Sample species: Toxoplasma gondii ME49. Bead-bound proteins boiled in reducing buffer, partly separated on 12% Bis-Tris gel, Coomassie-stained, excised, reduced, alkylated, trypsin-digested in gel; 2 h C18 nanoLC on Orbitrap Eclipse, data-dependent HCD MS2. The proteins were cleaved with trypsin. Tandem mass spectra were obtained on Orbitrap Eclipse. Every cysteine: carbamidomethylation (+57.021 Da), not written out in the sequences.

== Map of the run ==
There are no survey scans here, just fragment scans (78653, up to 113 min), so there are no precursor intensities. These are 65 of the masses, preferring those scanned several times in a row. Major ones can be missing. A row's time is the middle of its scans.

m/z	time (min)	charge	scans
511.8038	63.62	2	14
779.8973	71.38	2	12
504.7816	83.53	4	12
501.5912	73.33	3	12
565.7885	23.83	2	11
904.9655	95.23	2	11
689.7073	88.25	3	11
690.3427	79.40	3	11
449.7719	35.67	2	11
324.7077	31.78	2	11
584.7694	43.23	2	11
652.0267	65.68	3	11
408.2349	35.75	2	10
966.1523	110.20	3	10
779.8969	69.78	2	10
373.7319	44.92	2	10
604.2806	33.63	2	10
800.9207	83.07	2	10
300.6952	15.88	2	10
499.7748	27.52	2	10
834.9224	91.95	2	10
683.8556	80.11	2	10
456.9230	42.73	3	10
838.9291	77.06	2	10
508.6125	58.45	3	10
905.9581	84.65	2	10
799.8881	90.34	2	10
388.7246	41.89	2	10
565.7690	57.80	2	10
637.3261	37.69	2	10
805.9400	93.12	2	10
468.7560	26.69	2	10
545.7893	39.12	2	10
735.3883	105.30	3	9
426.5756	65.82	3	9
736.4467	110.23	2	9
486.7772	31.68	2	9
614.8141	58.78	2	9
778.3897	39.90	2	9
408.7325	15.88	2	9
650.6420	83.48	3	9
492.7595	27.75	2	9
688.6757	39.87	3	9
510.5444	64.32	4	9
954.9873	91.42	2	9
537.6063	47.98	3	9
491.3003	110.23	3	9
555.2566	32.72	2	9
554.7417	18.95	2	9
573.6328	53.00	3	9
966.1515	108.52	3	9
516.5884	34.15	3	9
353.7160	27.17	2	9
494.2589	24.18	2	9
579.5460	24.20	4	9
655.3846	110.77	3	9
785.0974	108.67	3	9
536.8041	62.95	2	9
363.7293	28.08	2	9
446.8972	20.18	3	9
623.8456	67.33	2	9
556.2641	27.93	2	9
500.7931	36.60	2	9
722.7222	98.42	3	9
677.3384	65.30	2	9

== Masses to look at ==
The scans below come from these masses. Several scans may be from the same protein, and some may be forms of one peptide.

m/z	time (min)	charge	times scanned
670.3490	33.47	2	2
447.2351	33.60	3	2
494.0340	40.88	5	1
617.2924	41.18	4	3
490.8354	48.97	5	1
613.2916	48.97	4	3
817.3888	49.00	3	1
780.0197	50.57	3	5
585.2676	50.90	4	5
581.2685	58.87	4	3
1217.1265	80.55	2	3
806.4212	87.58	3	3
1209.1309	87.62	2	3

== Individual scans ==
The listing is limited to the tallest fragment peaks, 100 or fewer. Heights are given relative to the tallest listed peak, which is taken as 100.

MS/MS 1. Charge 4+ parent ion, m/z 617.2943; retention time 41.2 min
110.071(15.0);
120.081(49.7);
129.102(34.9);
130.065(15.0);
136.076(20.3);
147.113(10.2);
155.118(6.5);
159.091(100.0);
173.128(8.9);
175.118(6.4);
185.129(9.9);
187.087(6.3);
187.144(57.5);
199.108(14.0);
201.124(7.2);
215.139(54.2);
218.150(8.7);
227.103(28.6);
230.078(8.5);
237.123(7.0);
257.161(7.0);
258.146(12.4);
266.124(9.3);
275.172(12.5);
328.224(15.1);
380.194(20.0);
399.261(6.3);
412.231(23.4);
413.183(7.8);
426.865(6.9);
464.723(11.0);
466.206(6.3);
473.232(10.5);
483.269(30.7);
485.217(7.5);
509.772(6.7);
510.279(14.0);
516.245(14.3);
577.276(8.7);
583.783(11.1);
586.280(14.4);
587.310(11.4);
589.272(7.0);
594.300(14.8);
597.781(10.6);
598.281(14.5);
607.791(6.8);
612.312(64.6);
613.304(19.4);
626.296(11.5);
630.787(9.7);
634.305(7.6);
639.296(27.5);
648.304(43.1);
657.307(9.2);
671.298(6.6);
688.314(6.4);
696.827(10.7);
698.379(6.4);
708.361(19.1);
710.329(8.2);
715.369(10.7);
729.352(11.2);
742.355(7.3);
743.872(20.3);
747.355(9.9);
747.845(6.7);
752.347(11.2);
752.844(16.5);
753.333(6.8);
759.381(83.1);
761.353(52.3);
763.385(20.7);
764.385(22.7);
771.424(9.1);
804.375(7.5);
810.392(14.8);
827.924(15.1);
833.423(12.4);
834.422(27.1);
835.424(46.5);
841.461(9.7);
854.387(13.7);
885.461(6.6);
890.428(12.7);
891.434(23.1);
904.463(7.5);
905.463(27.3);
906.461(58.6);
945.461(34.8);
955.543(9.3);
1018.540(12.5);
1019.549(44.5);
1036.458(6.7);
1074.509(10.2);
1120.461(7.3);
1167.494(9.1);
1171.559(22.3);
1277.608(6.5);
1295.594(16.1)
Best candidate: KSTVTTHEM[Oxidation]YTPEWFEAHQK
Chance of being right: 90%
Ion assignments: 110.071 = Imm-H; 120.081 = Imm-F; 129.102 = y1-H2O; 136.076 = Imm-Y; 147.113 = y1; 159.091 = b3^2+; 173.128 = internal TV-CO; 199.108 = b2-NH3; 201.124 = internal TV; 227.103 = internal PE; 257.161 = y2-H2O; 258.146 = y2-NH3; 266.124 = internal HQ; 275.172 = y2; 380.194 = y6^2+; 412.231 = y3; 413.183 = internal PEW; 464.723 = y7-NH3^2+; 466.206 = internal EAHQ; 473.232 = y7^2+; 483.269 = y4; 485.217 = internal FEAH; 516.245 = b9^2+; 577.276 = y9-H2O^2+; 586.280 = y9^2+; 589.272 = b10-NH3^2+; 594.300 = y5-H2O; 597.781 = b10^2+; 598.281 = b10^2+ 13C; 612.312 = y5; 639.296 = b11-H2O^2+; 648.304 = b11^2+; 688.314 = b12-NH3^2+; 696.827 = b12^2+; 742.355 = y6-NH3; 752.347 = b13-H2O^2+; 752.844 = b13-NH3^2+; 759.381 = y6; 761.353 = b13^2+; 854.387 = b14^2+; 945.461 = y7; 1074.509 = y8; 1171.559 = y9; 1295.594 = b11

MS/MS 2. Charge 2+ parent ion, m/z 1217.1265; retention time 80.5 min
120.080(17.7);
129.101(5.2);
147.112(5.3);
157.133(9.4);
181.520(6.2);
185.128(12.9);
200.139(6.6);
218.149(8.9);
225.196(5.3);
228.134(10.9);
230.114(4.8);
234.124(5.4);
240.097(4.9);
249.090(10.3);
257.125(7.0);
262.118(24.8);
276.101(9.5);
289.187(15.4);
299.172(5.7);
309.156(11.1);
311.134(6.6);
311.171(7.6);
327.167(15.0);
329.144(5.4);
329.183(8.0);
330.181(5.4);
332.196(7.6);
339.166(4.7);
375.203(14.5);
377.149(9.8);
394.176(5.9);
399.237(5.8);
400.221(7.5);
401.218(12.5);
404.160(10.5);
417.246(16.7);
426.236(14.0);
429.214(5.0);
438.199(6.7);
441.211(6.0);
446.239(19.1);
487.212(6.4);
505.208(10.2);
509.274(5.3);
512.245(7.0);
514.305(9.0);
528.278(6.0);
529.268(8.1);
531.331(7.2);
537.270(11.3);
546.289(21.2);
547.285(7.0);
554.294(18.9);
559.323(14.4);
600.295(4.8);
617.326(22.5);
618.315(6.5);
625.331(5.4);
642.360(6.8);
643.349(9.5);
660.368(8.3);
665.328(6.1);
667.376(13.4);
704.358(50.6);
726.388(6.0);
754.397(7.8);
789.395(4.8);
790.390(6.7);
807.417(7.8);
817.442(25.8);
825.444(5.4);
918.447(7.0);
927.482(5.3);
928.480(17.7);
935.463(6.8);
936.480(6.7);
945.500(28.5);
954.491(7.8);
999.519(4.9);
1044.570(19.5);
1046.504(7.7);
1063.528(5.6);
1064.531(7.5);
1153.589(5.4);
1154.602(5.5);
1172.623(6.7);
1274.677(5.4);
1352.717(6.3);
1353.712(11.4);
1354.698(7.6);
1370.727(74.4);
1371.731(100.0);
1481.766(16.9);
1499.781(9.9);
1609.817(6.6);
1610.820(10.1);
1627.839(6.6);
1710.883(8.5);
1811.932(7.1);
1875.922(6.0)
Best candidate: ALFNLTM[Oxidation]QQPTQVQLSAEQAAK
Chance of being right: 99%
Ion assignments: 120.080 = Imm-F; 129.101 = y1-H2O; 147.112 = y1; 157.133 = a2; 185.128 = b2; 200.139 = y2-H2O; 218.149 = y2; 228.134 = internal NL; 230.114 = internal TQ; 234.124 = internal FN-CO; 249.090 = internal TM[Oxidation]; 257.125 = internal QQ; 262.118 = internal FN; 276.101 = internal M[Oxidation]Q; 289.187 = y3; 309.156 = internal QPT-H2O; 311.134 = internal AEQ-H2O; 311.171 = internal NLT-H2O; 327.167 = internal QPT; 329.144 = internal AEQ; 329.183 = internal NLT; 332.196 = b3; 375.203 = internal LFN; 377.149 = internal TM[Oxidation]Q; 399.237 = y4-H2O; 400.221 = y4-NH3; 404.160 = internal M[Oxidation]QQ; 417.246 = y4; 426.236 = internal PTQV; 429.214 = b4-NH3; 446.239 = b4; 505.208 = internal TM[Oxidation]QQ; 528.278 = y5-H2O; 529.268 = y5-NH3; 531.331 = a5; 546.289 = y5; 554.294 = internal PTQVQ; 559.323 = b5; 600.295 = y6-NH3; 617.326 = y6; 642.360 = b6-H2O; 643.349 = b6-NH3; 660.368 = b6; 667.376 = internal PTQVQL; 704.358 = y7; 789.395 = b7-H2O; 817.442 = y8; 918.447 = b8-NH3; 927.482 = y9-H2O; 928.480 = y9-NH3; 935.463 = b8; 945.500 = y9; 999.519 = b9-CH4SO; 1044.570 = y10; 1046.504 = b9-NH3; 1063.528 = b9; 1154.602 = y11-H2O; 1172.623 = y11; 1352.717 = y13-H2O; 1353.712 = y13-NH3; 1370.727 = y13; 1371.731 = y13 13C; 1481.766 = y14-NH3; 1609.817 = y15-NH3; 1610.820 = y15-NH3 13C

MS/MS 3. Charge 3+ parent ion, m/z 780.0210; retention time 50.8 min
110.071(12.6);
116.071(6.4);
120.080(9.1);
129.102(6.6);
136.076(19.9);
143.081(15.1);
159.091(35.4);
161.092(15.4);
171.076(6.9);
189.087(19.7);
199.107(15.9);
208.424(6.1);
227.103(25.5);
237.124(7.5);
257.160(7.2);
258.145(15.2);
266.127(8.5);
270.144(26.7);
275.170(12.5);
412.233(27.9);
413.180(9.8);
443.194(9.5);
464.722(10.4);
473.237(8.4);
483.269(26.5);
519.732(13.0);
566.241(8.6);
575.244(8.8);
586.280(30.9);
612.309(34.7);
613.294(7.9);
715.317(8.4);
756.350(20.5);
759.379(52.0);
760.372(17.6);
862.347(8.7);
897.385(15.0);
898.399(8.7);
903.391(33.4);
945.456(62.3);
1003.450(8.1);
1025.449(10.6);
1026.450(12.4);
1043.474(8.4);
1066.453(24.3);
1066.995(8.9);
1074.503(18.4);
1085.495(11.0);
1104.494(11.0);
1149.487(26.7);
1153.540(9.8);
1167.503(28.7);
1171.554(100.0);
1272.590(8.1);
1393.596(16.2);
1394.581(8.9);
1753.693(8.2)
Against scan 1, the neutral mass is about 128.11 Da lighter. Shared peaks include that scan's y4, y5, y6, y7, y7^2+, y8, y9 and y9^2+. Shifted by that mass: that scan's b11 to 1167.503 (b10 here).
Best candidate: STVTTHEM[Oxidation]YTPEWFEAHQK
Chance of being right: 99%
Ion assignments: 110.071 = Imm-H; 120.080 = Imm-F; 129.102 = y1-H2O; 136.076 = Imm-Y; 159.091 = Imm-W; 161.092 = a2; 171.076 = b2-H2O; 189.087 = b2; 199.107 = internal TP; 227.103 = internal PE; 257.160 = y2-H2O; 258.145 = y2-NH3; 266.127 = internal HQ; 270.144 = b3-H2O; 275.170 = y2; 412.233 = y3; 413.180 = internal PEW; 443.194 = b8-H2O^2+; 464.722 = y7-NH3^2+; 473.237 = y7^2+; 483.269 = y4; 575.244 = b10-H2O^2+; 586.280 = y9^2+; 612.309 = y5; 756.350 = b7; 759.379 = y6; 903.391 = b8; 945.456 = y7; 1066.453 = b9; 1074.503 = y8; 1149.487 = b10-H2O; 1153.540 = y9-H2O; 1167.503 = b10; 1171.554 = y9; 1272.590 = y10; 1393.596 = b12

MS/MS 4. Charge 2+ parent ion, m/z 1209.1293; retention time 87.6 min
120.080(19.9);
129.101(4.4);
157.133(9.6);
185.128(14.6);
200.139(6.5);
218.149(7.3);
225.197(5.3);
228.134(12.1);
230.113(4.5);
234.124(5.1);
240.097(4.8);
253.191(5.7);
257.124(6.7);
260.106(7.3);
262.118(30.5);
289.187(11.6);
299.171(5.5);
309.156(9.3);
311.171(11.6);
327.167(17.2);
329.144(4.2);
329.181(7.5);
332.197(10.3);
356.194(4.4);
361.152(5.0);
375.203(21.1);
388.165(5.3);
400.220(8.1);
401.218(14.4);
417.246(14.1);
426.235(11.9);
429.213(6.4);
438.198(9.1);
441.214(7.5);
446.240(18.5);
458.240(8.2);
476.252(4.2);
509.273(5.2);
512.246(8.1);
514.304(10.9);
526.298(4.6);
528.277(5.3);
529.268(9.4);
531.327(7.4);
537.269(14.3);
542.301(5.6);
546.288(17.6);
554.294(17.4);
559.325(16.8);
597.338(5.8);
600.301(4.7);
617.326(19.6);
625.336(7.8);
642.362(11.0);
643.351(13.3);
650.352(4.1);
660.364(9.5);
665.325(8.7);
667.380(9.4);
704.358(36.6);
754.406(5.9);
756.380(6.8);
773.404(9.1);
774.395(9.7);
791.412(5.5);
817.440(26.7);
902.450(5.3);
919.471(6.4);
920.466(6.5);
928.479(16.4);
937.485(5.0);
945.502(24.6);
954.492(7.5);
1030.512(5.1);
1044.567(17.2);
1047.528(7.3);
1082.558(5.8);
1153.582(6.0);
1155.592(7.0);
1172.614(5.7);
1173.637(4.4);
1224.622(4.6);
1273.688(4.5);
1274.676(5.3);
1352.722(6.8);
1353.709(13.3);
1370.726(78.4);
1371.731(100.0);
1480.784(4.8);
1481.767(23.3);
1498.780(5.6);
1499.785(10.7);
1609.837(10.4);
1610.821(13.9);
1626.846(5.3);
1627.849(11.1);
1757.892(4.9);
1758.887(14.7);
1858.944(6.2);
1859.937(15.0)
Compared with scan 2, the neutral mass is about 15.99 Da lighter. Recurring here: that scan's y4, y5, y6, y7, y8, y9, y10 and y13. Shifted by that mass: that scan's b8 to 919.471, b9 to 1047.528.
Best candidate: ALFNLTMQQPTQVQLSAEQAAK
Chance of being right: 99%
Ion assignments: 120.080 = Imm-F; 129.101 = y1-H2O; 157.133 = a2; 185.128 = b2; 200.139 = y2-H2O; 218.149 = y2; 228.134 = internal NL; 230.113 = internal TQ; 234.124 = internal FN-CO; 257.124 = internal QQ; 260.106 = internal MQ; 262.118 = internal FN; 289.187 = y3; 309.156 = internal QPT-H2O; 311.171 = internal NLT-H2O; 327.167 = internal QPT; 329.144 = internal AEQ; 329.181 = internal NLT; 332.197 = b3; 356.194 = internal QVQ; 361.152 = internal TMQ; 375.203 = internal LFN; 388.165 = internal MQQ; 400.220 = y4-NH3; 417.246 = y4; 426.235 = internal PTQV; 429.213 = b4-NH3; 446.240 = b4; 476.252 = internal FNLT; 528.277 = y5-H2O; 531.327 = a5; 542.301 = b5-NH3; 546.288 = y5; 554.294 = internal PTQVQ; 559.325 = b5; 600.301 = y6-NH3; 617.326 = y6; 642.362 = b6-H2O; 643.351 = b6-NH3; 667.380 = internal PTQVQL; 704.358 = y7; 773.404 = b7-H2O; 791.412 = b7; 817.440 = y8; 902.450 = b8-NH3; 919.471 = b8; 928.479 = y9-NH3; 945.502 = y9; 1030.512 = b9-NH3; 1044.567 = y10; 1047.528 = b9; 1155.592 = y11-NH3; 1352.722 = y13-H2O; 1353.709 = y13-NH3; 1370.726 = y13; 1371.731 = y13 13C; 1480.784 = y14-H2O; 1481.767 = y14-NH3; 1498.780 = y14; 1626.846 = y15; 1757.892 = y16; 1858.944 = y17

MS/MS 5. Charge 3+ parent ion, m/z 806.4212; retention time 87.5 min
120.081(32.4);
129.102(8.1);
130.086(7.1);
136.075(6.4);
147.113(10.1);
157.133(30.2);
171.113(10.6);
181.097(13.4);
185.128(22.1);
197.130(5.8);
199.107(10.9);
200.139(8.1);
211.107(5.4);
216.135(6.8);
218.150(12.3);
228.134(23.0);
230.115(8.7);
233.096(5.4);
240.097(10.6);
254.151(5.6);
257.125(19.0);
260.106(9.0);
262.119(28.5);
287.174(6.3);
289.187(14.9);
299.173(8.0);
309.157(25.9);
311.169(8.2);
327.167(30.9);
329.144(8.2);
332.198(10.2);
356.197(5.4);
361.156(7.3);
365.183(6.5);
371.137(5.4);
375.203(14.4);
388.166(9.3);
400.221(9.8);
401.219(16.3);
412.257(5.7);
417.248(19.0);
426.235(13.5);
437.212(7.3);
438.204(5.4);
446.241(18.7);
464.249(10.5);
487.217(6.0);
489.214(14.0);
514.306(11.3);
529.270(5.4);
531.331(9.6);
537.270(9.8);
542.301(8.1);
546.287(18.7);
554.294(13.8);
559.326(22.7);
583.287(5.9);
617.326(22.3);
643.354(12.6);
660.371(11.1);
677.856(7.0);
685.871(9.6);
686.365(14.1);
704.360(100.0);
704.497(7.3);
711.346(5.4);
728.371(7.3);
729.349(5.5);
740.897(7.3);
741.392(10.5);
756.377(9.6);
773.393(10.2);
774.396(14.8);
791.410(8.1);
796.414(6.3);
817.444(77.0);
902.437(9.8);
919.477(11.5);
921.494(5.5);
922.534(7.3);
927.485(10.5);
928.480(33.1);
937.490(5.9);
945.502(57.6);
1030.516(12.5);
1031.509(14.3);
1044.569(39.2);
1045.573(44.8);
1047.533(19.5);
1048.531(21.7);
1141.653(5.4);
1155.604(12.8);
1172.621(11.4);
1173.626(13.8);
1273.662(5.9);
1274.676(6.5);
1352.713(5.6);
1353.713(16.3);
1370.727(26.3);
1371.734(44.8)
The same neutral mass as scan 4, in a different charge state and at about the same time. Shared peaks include scan 4's y4, y5, y6, y7, y8, y9, y10 and y13.
Best candidate: ALFNLTMQQPTQVQLSAEQAAK
Chance of being right: 99%
Ion assignments: 120.081 = Imm-F; 129.102 = y1-H2O; 130.086 = y1-NH3; 147.113 = y1; 157.133 = a2; 171.113 = internal PT-CO; 181.097 = internal PT-H2O; 185.128 = b2; 199.107 = internal PT; 200.139 = y2-H2O; 218.150 = y2; 228.134 = internal NL; 230.115 = internal TQ; 233.096 = internal TM; 257.125 = internal QQ; 260.106 = internal MQ; 262.119 = internal FN; 289.187 = y3; 309.157 = internal QPT-H2O; 327.167 = internal QPT; 329.144 = internal AEQ; 332.198 = b3; 361.156 = internal TMQ; 375.203 = internal LFN; 388.166 = internal MQQ; 400.221 = y4-NH3; 417.248 = y4; 426.235 = internal PTQV; 446.241 = b4; 464.249 = y9-H2O^2+; 489.214 = internal TMQQ; 529.270 = y5-NH3; 531.331 = a5; 542.301 = b5-NH3; 546.287 = y5; 554.294 = internal PTQVQ; 559.326 = b5; 617.326 = y6; 643.354 = b6-NH3; 660.371 = b6; 685.871 = y13^2+; 704.360 = y7; 740.897 = y14-H2O^2+; 741.392 = y14-NH3^2+; 773.393 = b7-H2O; 774.396 = b7-NH3; 791.410 = b7; 817.444 = y8; 902.437 = b8-NH3; 919.477 = b8; 927.485 = y9-H2O; 928.480 = y9-NH3; 945.502 = y9; 1030.516 = b9-NH3; 1044.569 = y10; 1045.573 = y10 13C; 1047.533 = b9; 1048.531 = b9 13C; 1155.604 = y11-NH3; 1172.621 = y11; 1173.626 = y21^2+; 1273.662 = y12; 1274.676 = y12 13C; 1352.713 = y13-H2O; 1353.713 = y13-NH3; 1370.727 = y13

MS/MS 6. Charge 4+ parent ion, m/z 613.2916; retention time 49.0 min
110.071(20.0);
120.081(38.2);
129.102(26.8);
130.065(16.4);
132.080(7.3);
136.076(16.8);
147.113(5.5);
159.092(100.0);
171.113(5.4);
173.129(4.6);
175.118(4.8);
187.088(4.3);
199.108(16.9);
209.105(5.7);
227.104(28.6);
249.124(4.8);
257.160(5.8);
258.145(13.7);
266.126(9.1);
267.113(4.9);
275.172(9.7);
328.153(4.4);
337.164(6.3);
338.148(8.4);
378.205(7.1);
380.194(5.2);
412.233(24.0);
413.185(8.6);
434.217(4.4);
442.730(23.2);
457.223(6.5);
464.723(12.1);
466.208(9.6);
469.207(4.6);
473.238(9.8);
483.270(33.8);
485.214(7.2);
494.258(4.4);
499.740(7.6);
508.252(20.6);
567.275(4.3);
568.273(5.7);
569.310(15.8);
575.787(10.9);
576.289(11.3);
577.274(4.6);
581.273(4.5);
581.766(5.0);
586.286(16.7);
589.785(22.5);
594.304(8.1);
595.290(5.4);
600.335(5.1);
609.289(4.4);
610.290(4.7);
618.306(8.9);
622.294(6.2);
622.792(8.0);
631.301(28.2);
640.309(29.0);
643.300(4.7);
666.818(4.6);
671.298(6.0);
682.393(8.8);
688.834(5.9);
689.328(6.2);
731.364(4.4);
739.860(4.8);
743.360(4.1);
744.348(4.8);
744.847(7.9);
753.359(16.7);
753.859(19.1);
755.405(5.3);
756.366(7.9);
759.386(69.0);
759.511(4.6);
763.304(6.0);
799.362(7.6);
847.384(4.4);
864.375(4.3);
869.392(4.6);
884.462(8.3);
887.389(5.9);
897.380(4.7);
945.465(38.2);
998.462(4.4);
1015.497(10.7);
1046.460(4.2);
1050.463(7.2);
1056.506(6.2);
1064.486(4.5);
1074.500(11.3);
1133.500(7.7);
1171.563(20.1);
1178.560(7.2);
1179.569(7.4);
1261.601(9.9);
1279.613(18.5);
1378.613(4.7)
Against scan 1, this peptide measures about 16.01 Da lighter. Shared peaks include that scan's y4, y6, y6^2+, y7, y7^2+, y8, y9 and y9^2+. Shifted by that mass, divided by the ion's charge: scan 1's b9^2+ to 508.252, b10^2+ to 589.785, b11^2+ to 640.309, b12^2+ to 688.834, b13^2+ to 753.359.
Best candidate: KSTVTTHEMYTPEWFEAHQK
Chance of being right: 99%
Ion assignments: 110.071 = Imm-H; 120.081 = Imm-F; 129.102 = y1-H2O; 136.076 = Imm-Y; 147.113 = y1; 159.092 = Imm-W; 199.108 = b2-NH3; 209.105 = internal AH; 227.104 = internal PE; 258.145 = y2-NH3; 266.126 = internal HQ; 267.113 = internal HE; 275.172 = y2; 328.153 = internal TPE; 337.164 = internal AHQ; 338.148 = internal EAH; 378.205 = b7^2+; 380.194 = y6^2+; 412.233 = y3; 413.185 = internal PEW; 434.217 = b8-NH3^2+; 442.730 = b8^2+; 464.723 = y7-NH3^2+; 466.208 = internal EAHQ; 469.207 = internal TTHE; 473.238 = y7^2+; 483.270 = y4; 485.214 = internal FEAH; 499.740 = b9-NH3^2+; 508.252 = b9^2+; 577.274 = y9-H2O^2+; 581.273 = b10-NH3^2+; 586.286 = y9^2+; 589.785 = b10^2+; 594.304 = y5-H2O; 595.290 = y5-NH3; 600.335 = b6-H2O; 631.301 = b11-H2O^2+; 640.309 = b11^2+; 688.834 = b12^2+; 744.348 = b13-H2O^2+; 744.847 = b13-NH3^2+; 753.359 = b13^2+; 753.859 = b13^2+ 13C; 755.405 = b7; 759.386 = y6; 884.462 = b8; 945.465 = y7; 998.462 = b9-NH3; 1015.497 = b9; 1056.506 = y8-H2O; 1074.500 = y8; 1171.563 = y9; 1178.560 = b10; 1179.569 = b10 13C; 1261.601 = b11-H2O; 1279.613 = b11

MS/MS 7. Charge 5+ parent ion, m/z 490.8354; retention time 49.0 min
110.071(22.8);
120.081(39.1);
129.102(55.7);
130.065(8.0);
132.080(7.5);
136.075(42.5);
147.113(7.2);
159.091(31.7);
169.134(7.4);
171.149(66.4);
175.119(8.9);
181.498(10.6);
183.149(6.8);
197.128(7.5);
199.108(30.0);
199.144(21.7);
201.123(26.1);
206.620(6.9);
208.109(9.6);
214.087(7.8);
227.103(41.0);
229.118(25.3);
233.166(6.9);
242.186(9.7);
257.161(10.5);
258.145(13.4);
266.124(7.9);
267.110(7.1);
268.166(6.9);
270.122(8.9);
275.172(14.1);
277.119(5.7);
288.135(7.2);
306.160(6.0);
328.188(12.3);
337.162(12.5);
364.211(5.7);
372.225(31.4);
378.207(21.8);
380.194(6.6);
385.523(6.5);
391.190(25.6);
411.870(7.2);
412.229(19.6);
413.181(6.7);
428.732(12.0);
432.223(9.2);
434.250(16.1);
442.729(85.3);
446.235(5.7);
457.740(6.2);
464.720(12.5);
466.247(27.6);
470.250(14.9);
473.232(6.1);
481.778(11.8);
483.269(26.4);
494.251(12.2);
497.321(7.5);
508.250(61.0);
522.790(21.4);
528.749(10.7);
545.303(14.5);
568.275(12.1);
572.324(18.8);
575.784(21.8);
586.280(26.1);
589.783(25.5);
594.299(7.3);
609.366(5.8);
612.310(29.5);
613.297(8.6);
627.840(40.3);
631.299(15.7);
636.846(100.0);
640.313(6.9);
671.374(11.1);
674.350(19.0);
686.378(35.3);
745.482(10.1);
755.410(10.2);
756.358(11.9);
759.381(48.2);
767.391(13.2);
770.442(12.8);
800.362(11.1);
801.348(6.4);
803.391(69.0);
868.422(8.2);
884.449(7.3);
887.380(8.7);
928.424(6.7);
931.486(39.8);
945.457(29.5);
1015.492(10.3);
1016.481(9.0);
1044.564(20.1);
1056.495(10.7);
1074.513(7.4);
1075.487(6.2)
The same neutral mass as scan 6, in a different charge state and at about the same time. Shared peaks include scan 6's y3, y4, y6, y6^2+, y7, y7^2+, y8 and y9^2+.
Best candidate: KSTVTTHEMYTPEWFEAHQK
Chance of being right: 99%
Ion assignments: 110.071 = Imm-H; 120.081 = Imm-F; 129.102 = y1-H2O; 136.075 = Imm-Y; 147.113 = y1; 159.091 = Imm-W; 199.108 = b2-NH3; 201.123 = internal TV; 206.620 = y3^2+; 227.103 = internal PE; 257.161 = y2-H2O; 258.145 = y2-NH3; 266.124 = internal HQ; 267.110 = internal HE; 275.172 = y2; 277.119 = internal FE; 337.162 = internal AHQ; 378.207 = b7^2+; 380.194 = y6^2+; 391.190 = y9^3+; 412.229 = y3; 413.181 = internal PEW; 442.729 = b8^2+; 464.720 = y7-NH3^2+; 466.247 = y4-NH3; 473.232 = y7^2+; 483.269 = y4; 508.250 = b9^2+; 528.749 = y8-H2O^2+; 586.280 = y9^2+; 589.783 = b10^2+; 594.299 = y5-H2O; 612.310 = y5; 613.297 = parent^4+; 631.299 = b11-H2O^2+; 640.313 = b11^2+; 755.410 = b7; 759.381 = y6; 884.449 = b8; 928.424 = y7-NH3; 945.457 = y7; 1015.492 = b9; 1056.495 = y8-H2O; 1074.513 = y8
Probable second peptide in the scan: VVEVLKEEIQER, charge 3, m/z 490.94; its peaks: 175.119 = y1; 199.144 = b2; 328.188 = b3; 432.223 = y3; 545.303 = y4; 674.350 = y5; 803.391 = y6; 931.486 = y7

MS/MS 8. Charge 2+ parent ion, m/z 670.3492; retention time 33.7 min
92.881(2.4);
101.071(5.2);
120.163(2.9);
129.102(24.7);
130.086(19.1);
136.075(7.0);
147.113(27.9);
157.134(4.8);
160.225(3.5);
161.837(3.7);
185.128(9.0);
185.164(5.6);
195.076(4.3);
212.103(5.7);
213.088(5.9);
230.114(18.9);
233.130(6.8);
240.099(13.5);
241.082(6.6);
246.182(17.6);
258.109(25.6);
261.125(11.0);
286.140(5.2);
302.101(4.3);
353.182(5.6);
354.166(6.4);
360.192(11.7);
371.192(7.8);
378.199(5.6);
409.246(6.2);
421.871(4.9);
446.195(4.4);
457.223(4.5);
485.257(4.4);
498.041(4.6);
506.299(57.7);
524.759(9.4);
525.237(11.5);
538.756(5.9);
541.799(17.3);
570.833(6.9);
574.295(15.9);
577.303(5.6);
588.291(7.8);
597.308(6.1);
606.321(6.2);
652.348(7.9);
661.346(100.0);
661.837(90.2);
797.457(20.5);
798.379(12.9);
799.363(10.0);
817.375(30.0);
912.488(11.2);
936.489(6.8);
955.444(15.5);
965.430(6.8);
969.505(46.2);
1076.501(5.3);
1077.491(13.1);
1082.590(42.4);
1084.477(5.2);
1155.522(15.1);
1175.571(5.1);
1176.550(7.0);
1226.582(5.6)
Best candidate: QELGDKYPYVK
Chance of being right: 99%
Ion assignments: 101.071 = a1; 129.102 = y1-H2O; 130.086 = y1-NH3; 136.075 = Imm-Y; 147.113 = y1; 230.114 = a2; 233.130 = internal YP-CO; 240.099 = b2-H2O; 241.082 = b2-NH3; 246.182 = y2; 258.109 = b2; 261.125 = internal YP; 286.140 = internal LGD; 353.182 = b3-H2O; 354.166 = b3-NH3; 360.192 = internal PYV; 371.192 = b3; 409.246 = y3; 457.223 = b8-H2O^2+; 485.257 = y8^2+; 506.299 = y4; 538.756 = b9-H2O^2+; 541.799 = y9^2+; 588.291 = b10-H2O^2+; 606.321 = y10^2+; 661.346 = parent-H2O^2+; 661.837 = parent-NH3^2+; 797.457 = y6; 817.375 = b7-NH3; 912.488 = y7; 969.505 = y8; 1076.501 = b9-H2O; 1077.491 = b9-NH3; 1082.590 = y9; 1175.571 = b10-H2O; 1176.550 = b10-NH3
Probable second peptide in the scan: IAAETEEAFSGSK, charge 2, m/z 670.32; its peaks: 185.128 = b2; 378.199 = y4; 955.444 = y9; 1084.477 = y10; 1155.522 = y11

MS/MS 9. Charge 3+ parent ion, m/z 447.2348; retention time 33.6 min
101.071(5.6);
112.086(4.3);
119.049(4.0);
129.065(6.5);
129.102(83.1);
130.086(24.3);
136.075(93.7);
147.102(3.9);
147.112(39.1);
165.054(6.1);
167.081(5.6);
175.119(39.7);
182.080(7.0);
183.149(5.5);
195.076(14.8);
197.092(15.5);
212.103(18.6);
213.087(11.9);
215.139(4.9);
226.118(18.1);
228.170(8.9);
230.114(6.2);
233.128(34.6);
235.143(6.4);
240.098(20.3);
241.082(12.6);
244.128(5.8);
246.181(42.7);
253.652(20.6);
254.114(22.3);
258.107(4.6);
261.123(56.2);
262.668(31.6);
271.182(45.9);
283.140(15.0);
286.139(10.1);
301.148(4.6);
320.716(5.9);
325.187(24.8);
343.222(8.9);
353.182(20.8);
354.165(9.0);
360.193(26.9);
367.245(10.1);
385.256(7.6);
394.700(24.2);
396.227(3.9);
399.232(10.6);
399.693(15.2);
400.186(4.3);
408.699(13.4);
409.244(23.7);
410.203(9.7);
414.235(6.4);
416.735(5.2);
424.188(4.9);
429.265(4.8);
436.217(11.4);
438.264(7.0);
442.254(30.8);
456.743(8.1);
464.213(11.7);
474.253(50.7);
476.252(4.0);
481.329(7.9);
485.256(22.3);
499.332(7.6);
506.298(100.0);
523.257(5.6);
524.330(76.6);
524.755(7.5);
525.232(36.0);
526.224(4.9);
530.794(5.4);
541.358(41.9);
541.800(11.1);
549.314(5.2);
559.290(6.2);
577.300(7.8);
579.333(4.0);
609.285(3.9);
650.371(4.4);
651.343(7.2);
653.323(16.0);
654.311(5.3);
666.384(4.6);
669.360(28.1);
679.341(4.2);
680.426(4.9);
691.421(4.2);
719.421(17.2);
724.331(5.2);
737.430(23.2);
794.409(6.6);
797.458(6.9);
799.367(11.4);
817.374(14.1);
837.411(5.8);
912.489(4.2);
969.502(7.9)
The same neutral mass as scan 8, in a different charge state and at about the same time. Shared peaks include that scan's y2, y3, y4, y6, y7, y8, y8^2+ and y9^2+.
Best candidate: QELGDKYPYVK
Chance of being right: 99%
Ion assignments: 101.071 = a1; 129.102 = y1-H2O; 130.086 = y1-NH3; 136.075 = Imm-Y; 147.112 = y1; 228.170 = y2-H2O; 230.114 = a2; 240.098 = b2-H2O; 241.082 = b2-NH3; 246.181 = y2; 253.652 = y4^2+; 258.107 = b2; 286.139 = internal LGD; 301.148 = internal GDK; 353.182 = b3-H2O; 354.165 = b3-NH3; 360.193 = internal PYV; 399.232 = y6^2+; 408.699 = b7-H2O^2+; 409.244 = y3; 410.203 = b4-H2O; 414.235 = internal LGDK; 424.188 = internal YPY; 456.743 = y7^2+; 464.213 = internal GDKY; 476.252 = y8-H2O^2+; 485.256 = y8^2+; 506.298 = y4; 523.257 = internal YPYV; 525.232 = b5-H2O; 541.800 = y9^2+; 653.323 = b6-H2O; 654.311 = b6-NH3; 669.360 = y5; 797.458 = y6; 817.374 = b7-NH3; 912.489 = y7; 969.502 = y8

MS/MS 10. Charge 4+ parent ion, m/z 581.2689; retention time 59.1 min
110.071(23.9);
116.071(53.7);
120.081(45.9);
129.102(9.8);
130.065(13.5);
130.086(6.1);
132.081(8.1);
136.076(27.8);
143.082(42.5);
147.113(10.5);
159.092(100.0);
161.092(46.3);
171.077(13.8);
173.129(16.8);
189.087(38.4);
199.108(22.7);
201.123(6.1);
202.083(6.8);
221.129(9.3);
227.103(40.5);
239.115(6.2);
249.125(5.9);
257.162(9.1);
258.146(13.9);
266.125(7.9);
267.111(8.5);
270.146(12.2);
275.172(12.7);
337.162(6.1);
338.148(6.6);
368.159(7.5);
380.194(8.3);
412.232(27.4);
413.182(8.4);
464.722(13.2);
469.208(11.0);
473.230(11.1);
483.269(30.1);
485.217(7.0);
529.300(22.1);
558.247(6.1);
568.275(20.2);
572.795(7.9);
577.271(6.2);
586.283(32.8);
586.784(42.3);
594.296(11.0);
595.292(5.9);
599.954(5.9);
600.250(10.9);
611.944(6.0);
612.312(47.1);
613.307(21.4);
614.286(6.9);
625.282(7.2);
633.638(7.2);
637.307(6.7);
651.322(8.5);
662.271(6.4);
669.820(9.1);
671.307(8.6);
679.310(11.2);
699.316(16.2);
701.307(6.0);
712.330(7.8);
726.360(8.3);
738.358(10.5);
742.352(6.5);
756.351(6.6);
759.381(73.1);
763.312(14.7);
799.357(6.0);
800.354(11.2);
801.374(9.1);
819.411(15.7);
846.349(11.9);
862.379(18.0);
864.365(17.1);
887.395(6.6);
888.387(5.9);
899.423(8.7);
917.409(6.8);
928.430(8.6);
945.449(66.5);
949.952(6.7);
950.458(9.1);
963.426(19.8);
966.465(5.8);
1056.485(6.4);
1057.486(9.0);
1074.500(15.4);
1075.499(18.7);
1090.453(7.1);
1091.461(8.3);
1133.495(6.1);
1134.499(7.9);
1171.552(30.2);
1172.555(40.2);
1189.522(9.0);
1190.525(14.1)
Against scan 3, the neutral mass is about 15.99 Da lighter. Recurring here: scan 3's y4, y5, y6, y7, y7^2+, y8, y9 and y9^2+. Moved by the same mass: that scan's b8 to 887.395.
Best candidate: STVTTHEMYTPEWFEAHQK
Chance of being right: 99%
Ion assignments: 110.071 = Imm-H; 120.081 = Imm-F; 129.102 = y1-H2O; 130.086 = y1-NH3; 136.076 = Imm-Y; 147.113 = y1; 159.092 = Imm-W; 161.092 = a2; 171.077 = b2-H2O; 173.129 = internal TV-CO; 189.087 = b2; 199.108 = internal TP; 201.123 = internal TV; 227.103 = internal PE; 239.115 = internal TH; 257.162 = y2-H2O; 258.146 = y2-NH3; 266.125 = internal HQ; 267.111 = internal HE; 270.146 = b3-H2O; 275.172 = y2; 337.162 = internal AHQ; 338.148 = internal EAH; 368.159 = internal THE; 380.194 = y6^2+; 412.232 = y3; 413.182 = internal PEW; 464.722 = y7-NH3^2+; 469.208 = internal TTHE; 473.230 = y7^2+; 483.269 = y4; 485.217 = internal FEAH; 577.271 = y9-H2O^2+; 586.283 = y9^2+; 586.784 = y9^2+ 13C; 594.296 = y5-H2O; 595.292 = y5-NH3; 612.312 = y5; 742.352 = y6-NH3; 756.351 = b7; 759.381 = y6; 887.395 = b8; 928.430 = y7-NH3; 945.449 = y7; 1056.485 = y8-H2O; 1057.486 = y8-NH3; 1074.500 = y8; 1075.499 = y8 13C; 1133.495 = b10-H2O; 1134.499 = b10-H2O 13C; 1171.552 = y9; 1172.555 = y9 13C

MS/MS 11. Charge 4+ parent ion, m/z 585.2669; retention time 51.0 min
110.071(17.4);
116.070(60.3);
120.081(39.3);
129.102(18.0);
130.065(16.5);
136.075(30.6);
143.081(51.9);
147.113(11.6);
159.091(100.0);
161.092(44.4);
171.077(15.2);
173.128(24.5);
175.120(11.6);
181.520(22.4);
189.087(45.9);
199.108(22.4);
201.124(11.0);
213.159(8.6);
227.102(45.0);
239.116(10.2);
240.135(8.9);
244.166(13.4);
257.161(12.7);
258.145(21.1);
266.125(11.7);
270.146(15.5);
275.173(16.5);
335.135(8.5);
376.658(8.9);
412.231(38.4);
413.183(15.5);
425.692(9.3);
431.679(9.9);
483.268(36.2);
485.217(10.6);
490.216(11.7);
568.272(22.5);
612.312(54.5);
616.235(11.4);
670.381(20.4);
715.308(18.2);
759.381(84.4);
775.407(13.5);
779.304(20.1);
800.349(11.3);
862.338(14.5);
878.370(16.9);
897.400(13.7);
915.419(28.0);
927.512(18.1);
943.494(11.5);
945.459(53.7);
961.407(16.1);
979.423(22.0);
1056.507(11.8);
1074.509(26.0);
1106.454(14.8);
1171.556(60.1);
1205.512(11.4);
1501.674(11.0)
Same neutral mass as scan 3, at another charge and at about the same time. The peaks in common include scan 3's y2, y3, y4, y5, y6, y7, y8 and y9.
Best candidate: STVTTHEM[Oxidation]YTPEWFEAHQK
Chance of being right: 99%
Ion assignments: 110.071 = Imm-H; 120.081 = Imm-F; 129.102 = y1-H2O; 136.075 = Imm-Y; 147.113 = y1; 159.091 = Imm-W; 161.092 = a2; 171.077 = b2-H2O; 173.128 = internal TV-CO; 189.087 = b2; 199.108 = internal TP; 201.124 = internal TV; 227.102 = internal PE; 239.116 = internal TH; 257.161 = y2-H2O; 258.145 = y2-NH3; 266.125 = internal HQ; 270.146 = b3-H2O; 275.173 = y2; 412.231 = y3; 413.183 = internal PEW; 483.268 = y4; 485.217 = internal FEAH; 612.312 = y5; 759.381 = y6; 945.459 = y7; 1074.509 = y8; 1171.556 = y9

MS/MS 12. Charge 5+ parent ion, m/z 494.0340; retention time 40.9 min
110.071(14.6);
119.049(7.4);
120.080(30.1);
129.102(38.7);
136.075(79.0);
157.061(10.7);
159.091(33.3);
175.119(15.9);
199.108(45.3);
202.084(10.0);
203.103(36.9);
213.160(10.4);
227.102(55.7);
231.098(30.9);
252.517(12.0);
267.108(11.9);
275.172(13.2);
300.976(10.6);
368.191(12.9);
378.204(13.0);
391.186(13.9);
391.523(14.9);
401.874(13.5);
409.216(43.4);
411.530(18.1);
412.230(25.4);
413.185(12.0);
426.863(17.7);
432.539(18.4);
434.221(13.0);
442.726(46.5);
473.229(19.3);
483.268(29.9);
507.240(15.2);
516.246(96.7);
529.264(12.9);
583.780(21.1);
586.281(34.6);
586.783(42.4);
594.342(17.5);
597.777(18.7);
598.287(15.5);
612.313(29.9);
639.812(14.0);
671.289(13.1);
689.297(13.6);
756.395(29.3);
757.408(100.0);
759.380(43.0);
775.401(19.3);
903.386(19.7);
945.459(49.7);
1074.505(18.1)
Same neutral mass as scan 1, at another charge and at about the same time. Recurring here: that scan's y3, y4, y5, y6, y7, y7^2+, y8 and y9^2+.
Best candidate: KSTVTTHEM[Oxidation]YTPEWFEAHQK
Chance of being right: 99%
Ion assignments: 110.071 = Imm-H; 120.080 = Imm-F; 129.102 = y1-H2O; 136.075 = Imm-Y; 159.091 = Imm-W; 199.108 = b2-NH3; 203.103 = internal TT; 227.102 = internal PE; 267.108 = internal HE; 275.172 = y2; 378.204 = b7^2+; 391.186 = y9^3+; 391.523 = y9^3+ 13C; 412.230 = y3; 413.185 = internal PEW; 432.539 = b11^3+; 442.726 = b8^2+; 473.229 = y7^2+; 483.268 = y4; 507.240 = b9-H2O^2+; 516.246 = b9^2+; 586.281 = y9^2+; 586.783 = y9^2+ 13C; 597.777 = b10^2+; 612.313 = y5; 689.297 = internal PEWFE; 759.380 = y6; 945.459 = y7; 1074.505 = y8

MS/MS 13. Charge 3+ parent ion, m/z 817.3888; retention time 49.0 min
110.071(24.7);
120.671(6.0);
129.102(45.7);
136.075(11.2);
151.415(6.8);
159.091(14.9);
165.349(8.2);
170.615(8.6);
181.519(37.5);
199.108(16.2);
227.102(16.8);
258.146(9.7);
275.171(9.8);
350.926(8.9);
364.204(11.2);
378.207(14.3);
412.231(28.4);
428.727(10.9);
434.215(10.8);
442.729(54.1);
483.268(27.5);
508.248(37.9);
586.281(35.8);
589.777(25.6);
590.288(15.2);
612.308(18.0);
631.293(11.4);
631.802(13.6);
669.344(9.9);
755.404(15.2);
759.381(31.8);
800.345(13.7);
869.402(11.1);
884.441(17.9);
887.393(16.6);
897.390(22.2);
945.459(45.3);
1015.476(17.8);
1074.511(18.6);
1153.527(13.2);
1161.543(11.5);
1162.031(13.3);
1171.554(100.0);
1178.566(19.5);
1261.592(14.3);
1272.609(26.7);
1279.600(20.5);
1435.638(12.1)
Same neutral mass as scan 7, at another charge and at about the same time. Recurring here: that scan's y2, y3, y4, y5, y6, y7, y8 and y9^2+.
Best candidate: KSTVTTHEMYTPEWFEAHQK
Chance of being right: 99%
Ion assignments: 110.071 = Imm-H; 129.102 = y1-H2O; 136.075 = Imm-Y; 159.091 = Imm-W; 199.108 = b2-NH3; 227.102 = internal PE; 258.146 = y2-NH3; 275.171 = y2; 378.207 = b7^2+; 412.231 = y3; 434.215 = b8-NH3^2+; 442.729 = b8^2+; 483.268 = y4; 508.248 = b9^2+; 586.281 = y9^2+; 589.777 = b10^2+; 612.308 = y5; 631.293 = b11-H2O^2+; 755.404 = b7; 759.381 = y6; 884.441 = b8; 945.459 = y7; 1015.476 = b9; 1074.511 = y8; 1153.527 = y9-H2O; 1161.543 = y19^2+; 1171.554 = y9; 1178.566 = b10; 1261.592 = b11-H2O; 1272.609 = y10; 1279.600 = b11

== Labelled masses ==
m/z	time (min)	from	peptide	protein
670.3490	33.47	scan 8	QELGDKYPYVK	ALV1
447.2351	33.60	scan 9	QELGDKYPYVK	ALV1
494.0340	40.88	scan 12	KSTVTTHEM[Oxidation]YTPEWFEAHQK	ALV1
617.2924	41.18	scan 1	KSTVTTHEM[Oxidation]YTPEWFEAHQK	ALV1
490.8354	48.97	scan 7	KSTVTTHEMYTPEWFEAHQK	ALV1
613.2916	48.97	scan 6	KSTVTTHEMYTPEWFEAHQK	ALV1
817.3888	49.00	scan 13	KSTVTTHEMYTPEWFEAHQK	ALV1
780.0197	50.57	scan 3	STVTTHEM[Oxidation]YTPEWFEAHQK	ALV1
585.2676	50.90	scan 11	STVTTHEM[Oxidation]YTPEWFEAHQK	ALV1
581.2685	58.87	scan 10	STVTTHEMYTPEWFEAHQK	ALV1
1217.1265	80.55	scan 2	ALFNLTM[Oxidation]QQPTQVQLSAEQAAK	ALV1
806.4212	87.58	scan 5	ALFNLTMQQPTQVQLSAEQAAK	ALV1
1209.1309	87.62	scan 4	ALFNLTMQQPTQVQLSAEQAAK	ALV1

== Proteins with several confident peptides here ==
- Scans 1, 2, 3, 4, 5, 6, 7, 8, 9, 10, 11, 12 and 13: 4 peptides of Alveolin domain containing intermediate filament IMC1 (ALV1, A0A125YFV7). These scans cover residues 450-460 and 516-557 of its 609 residues.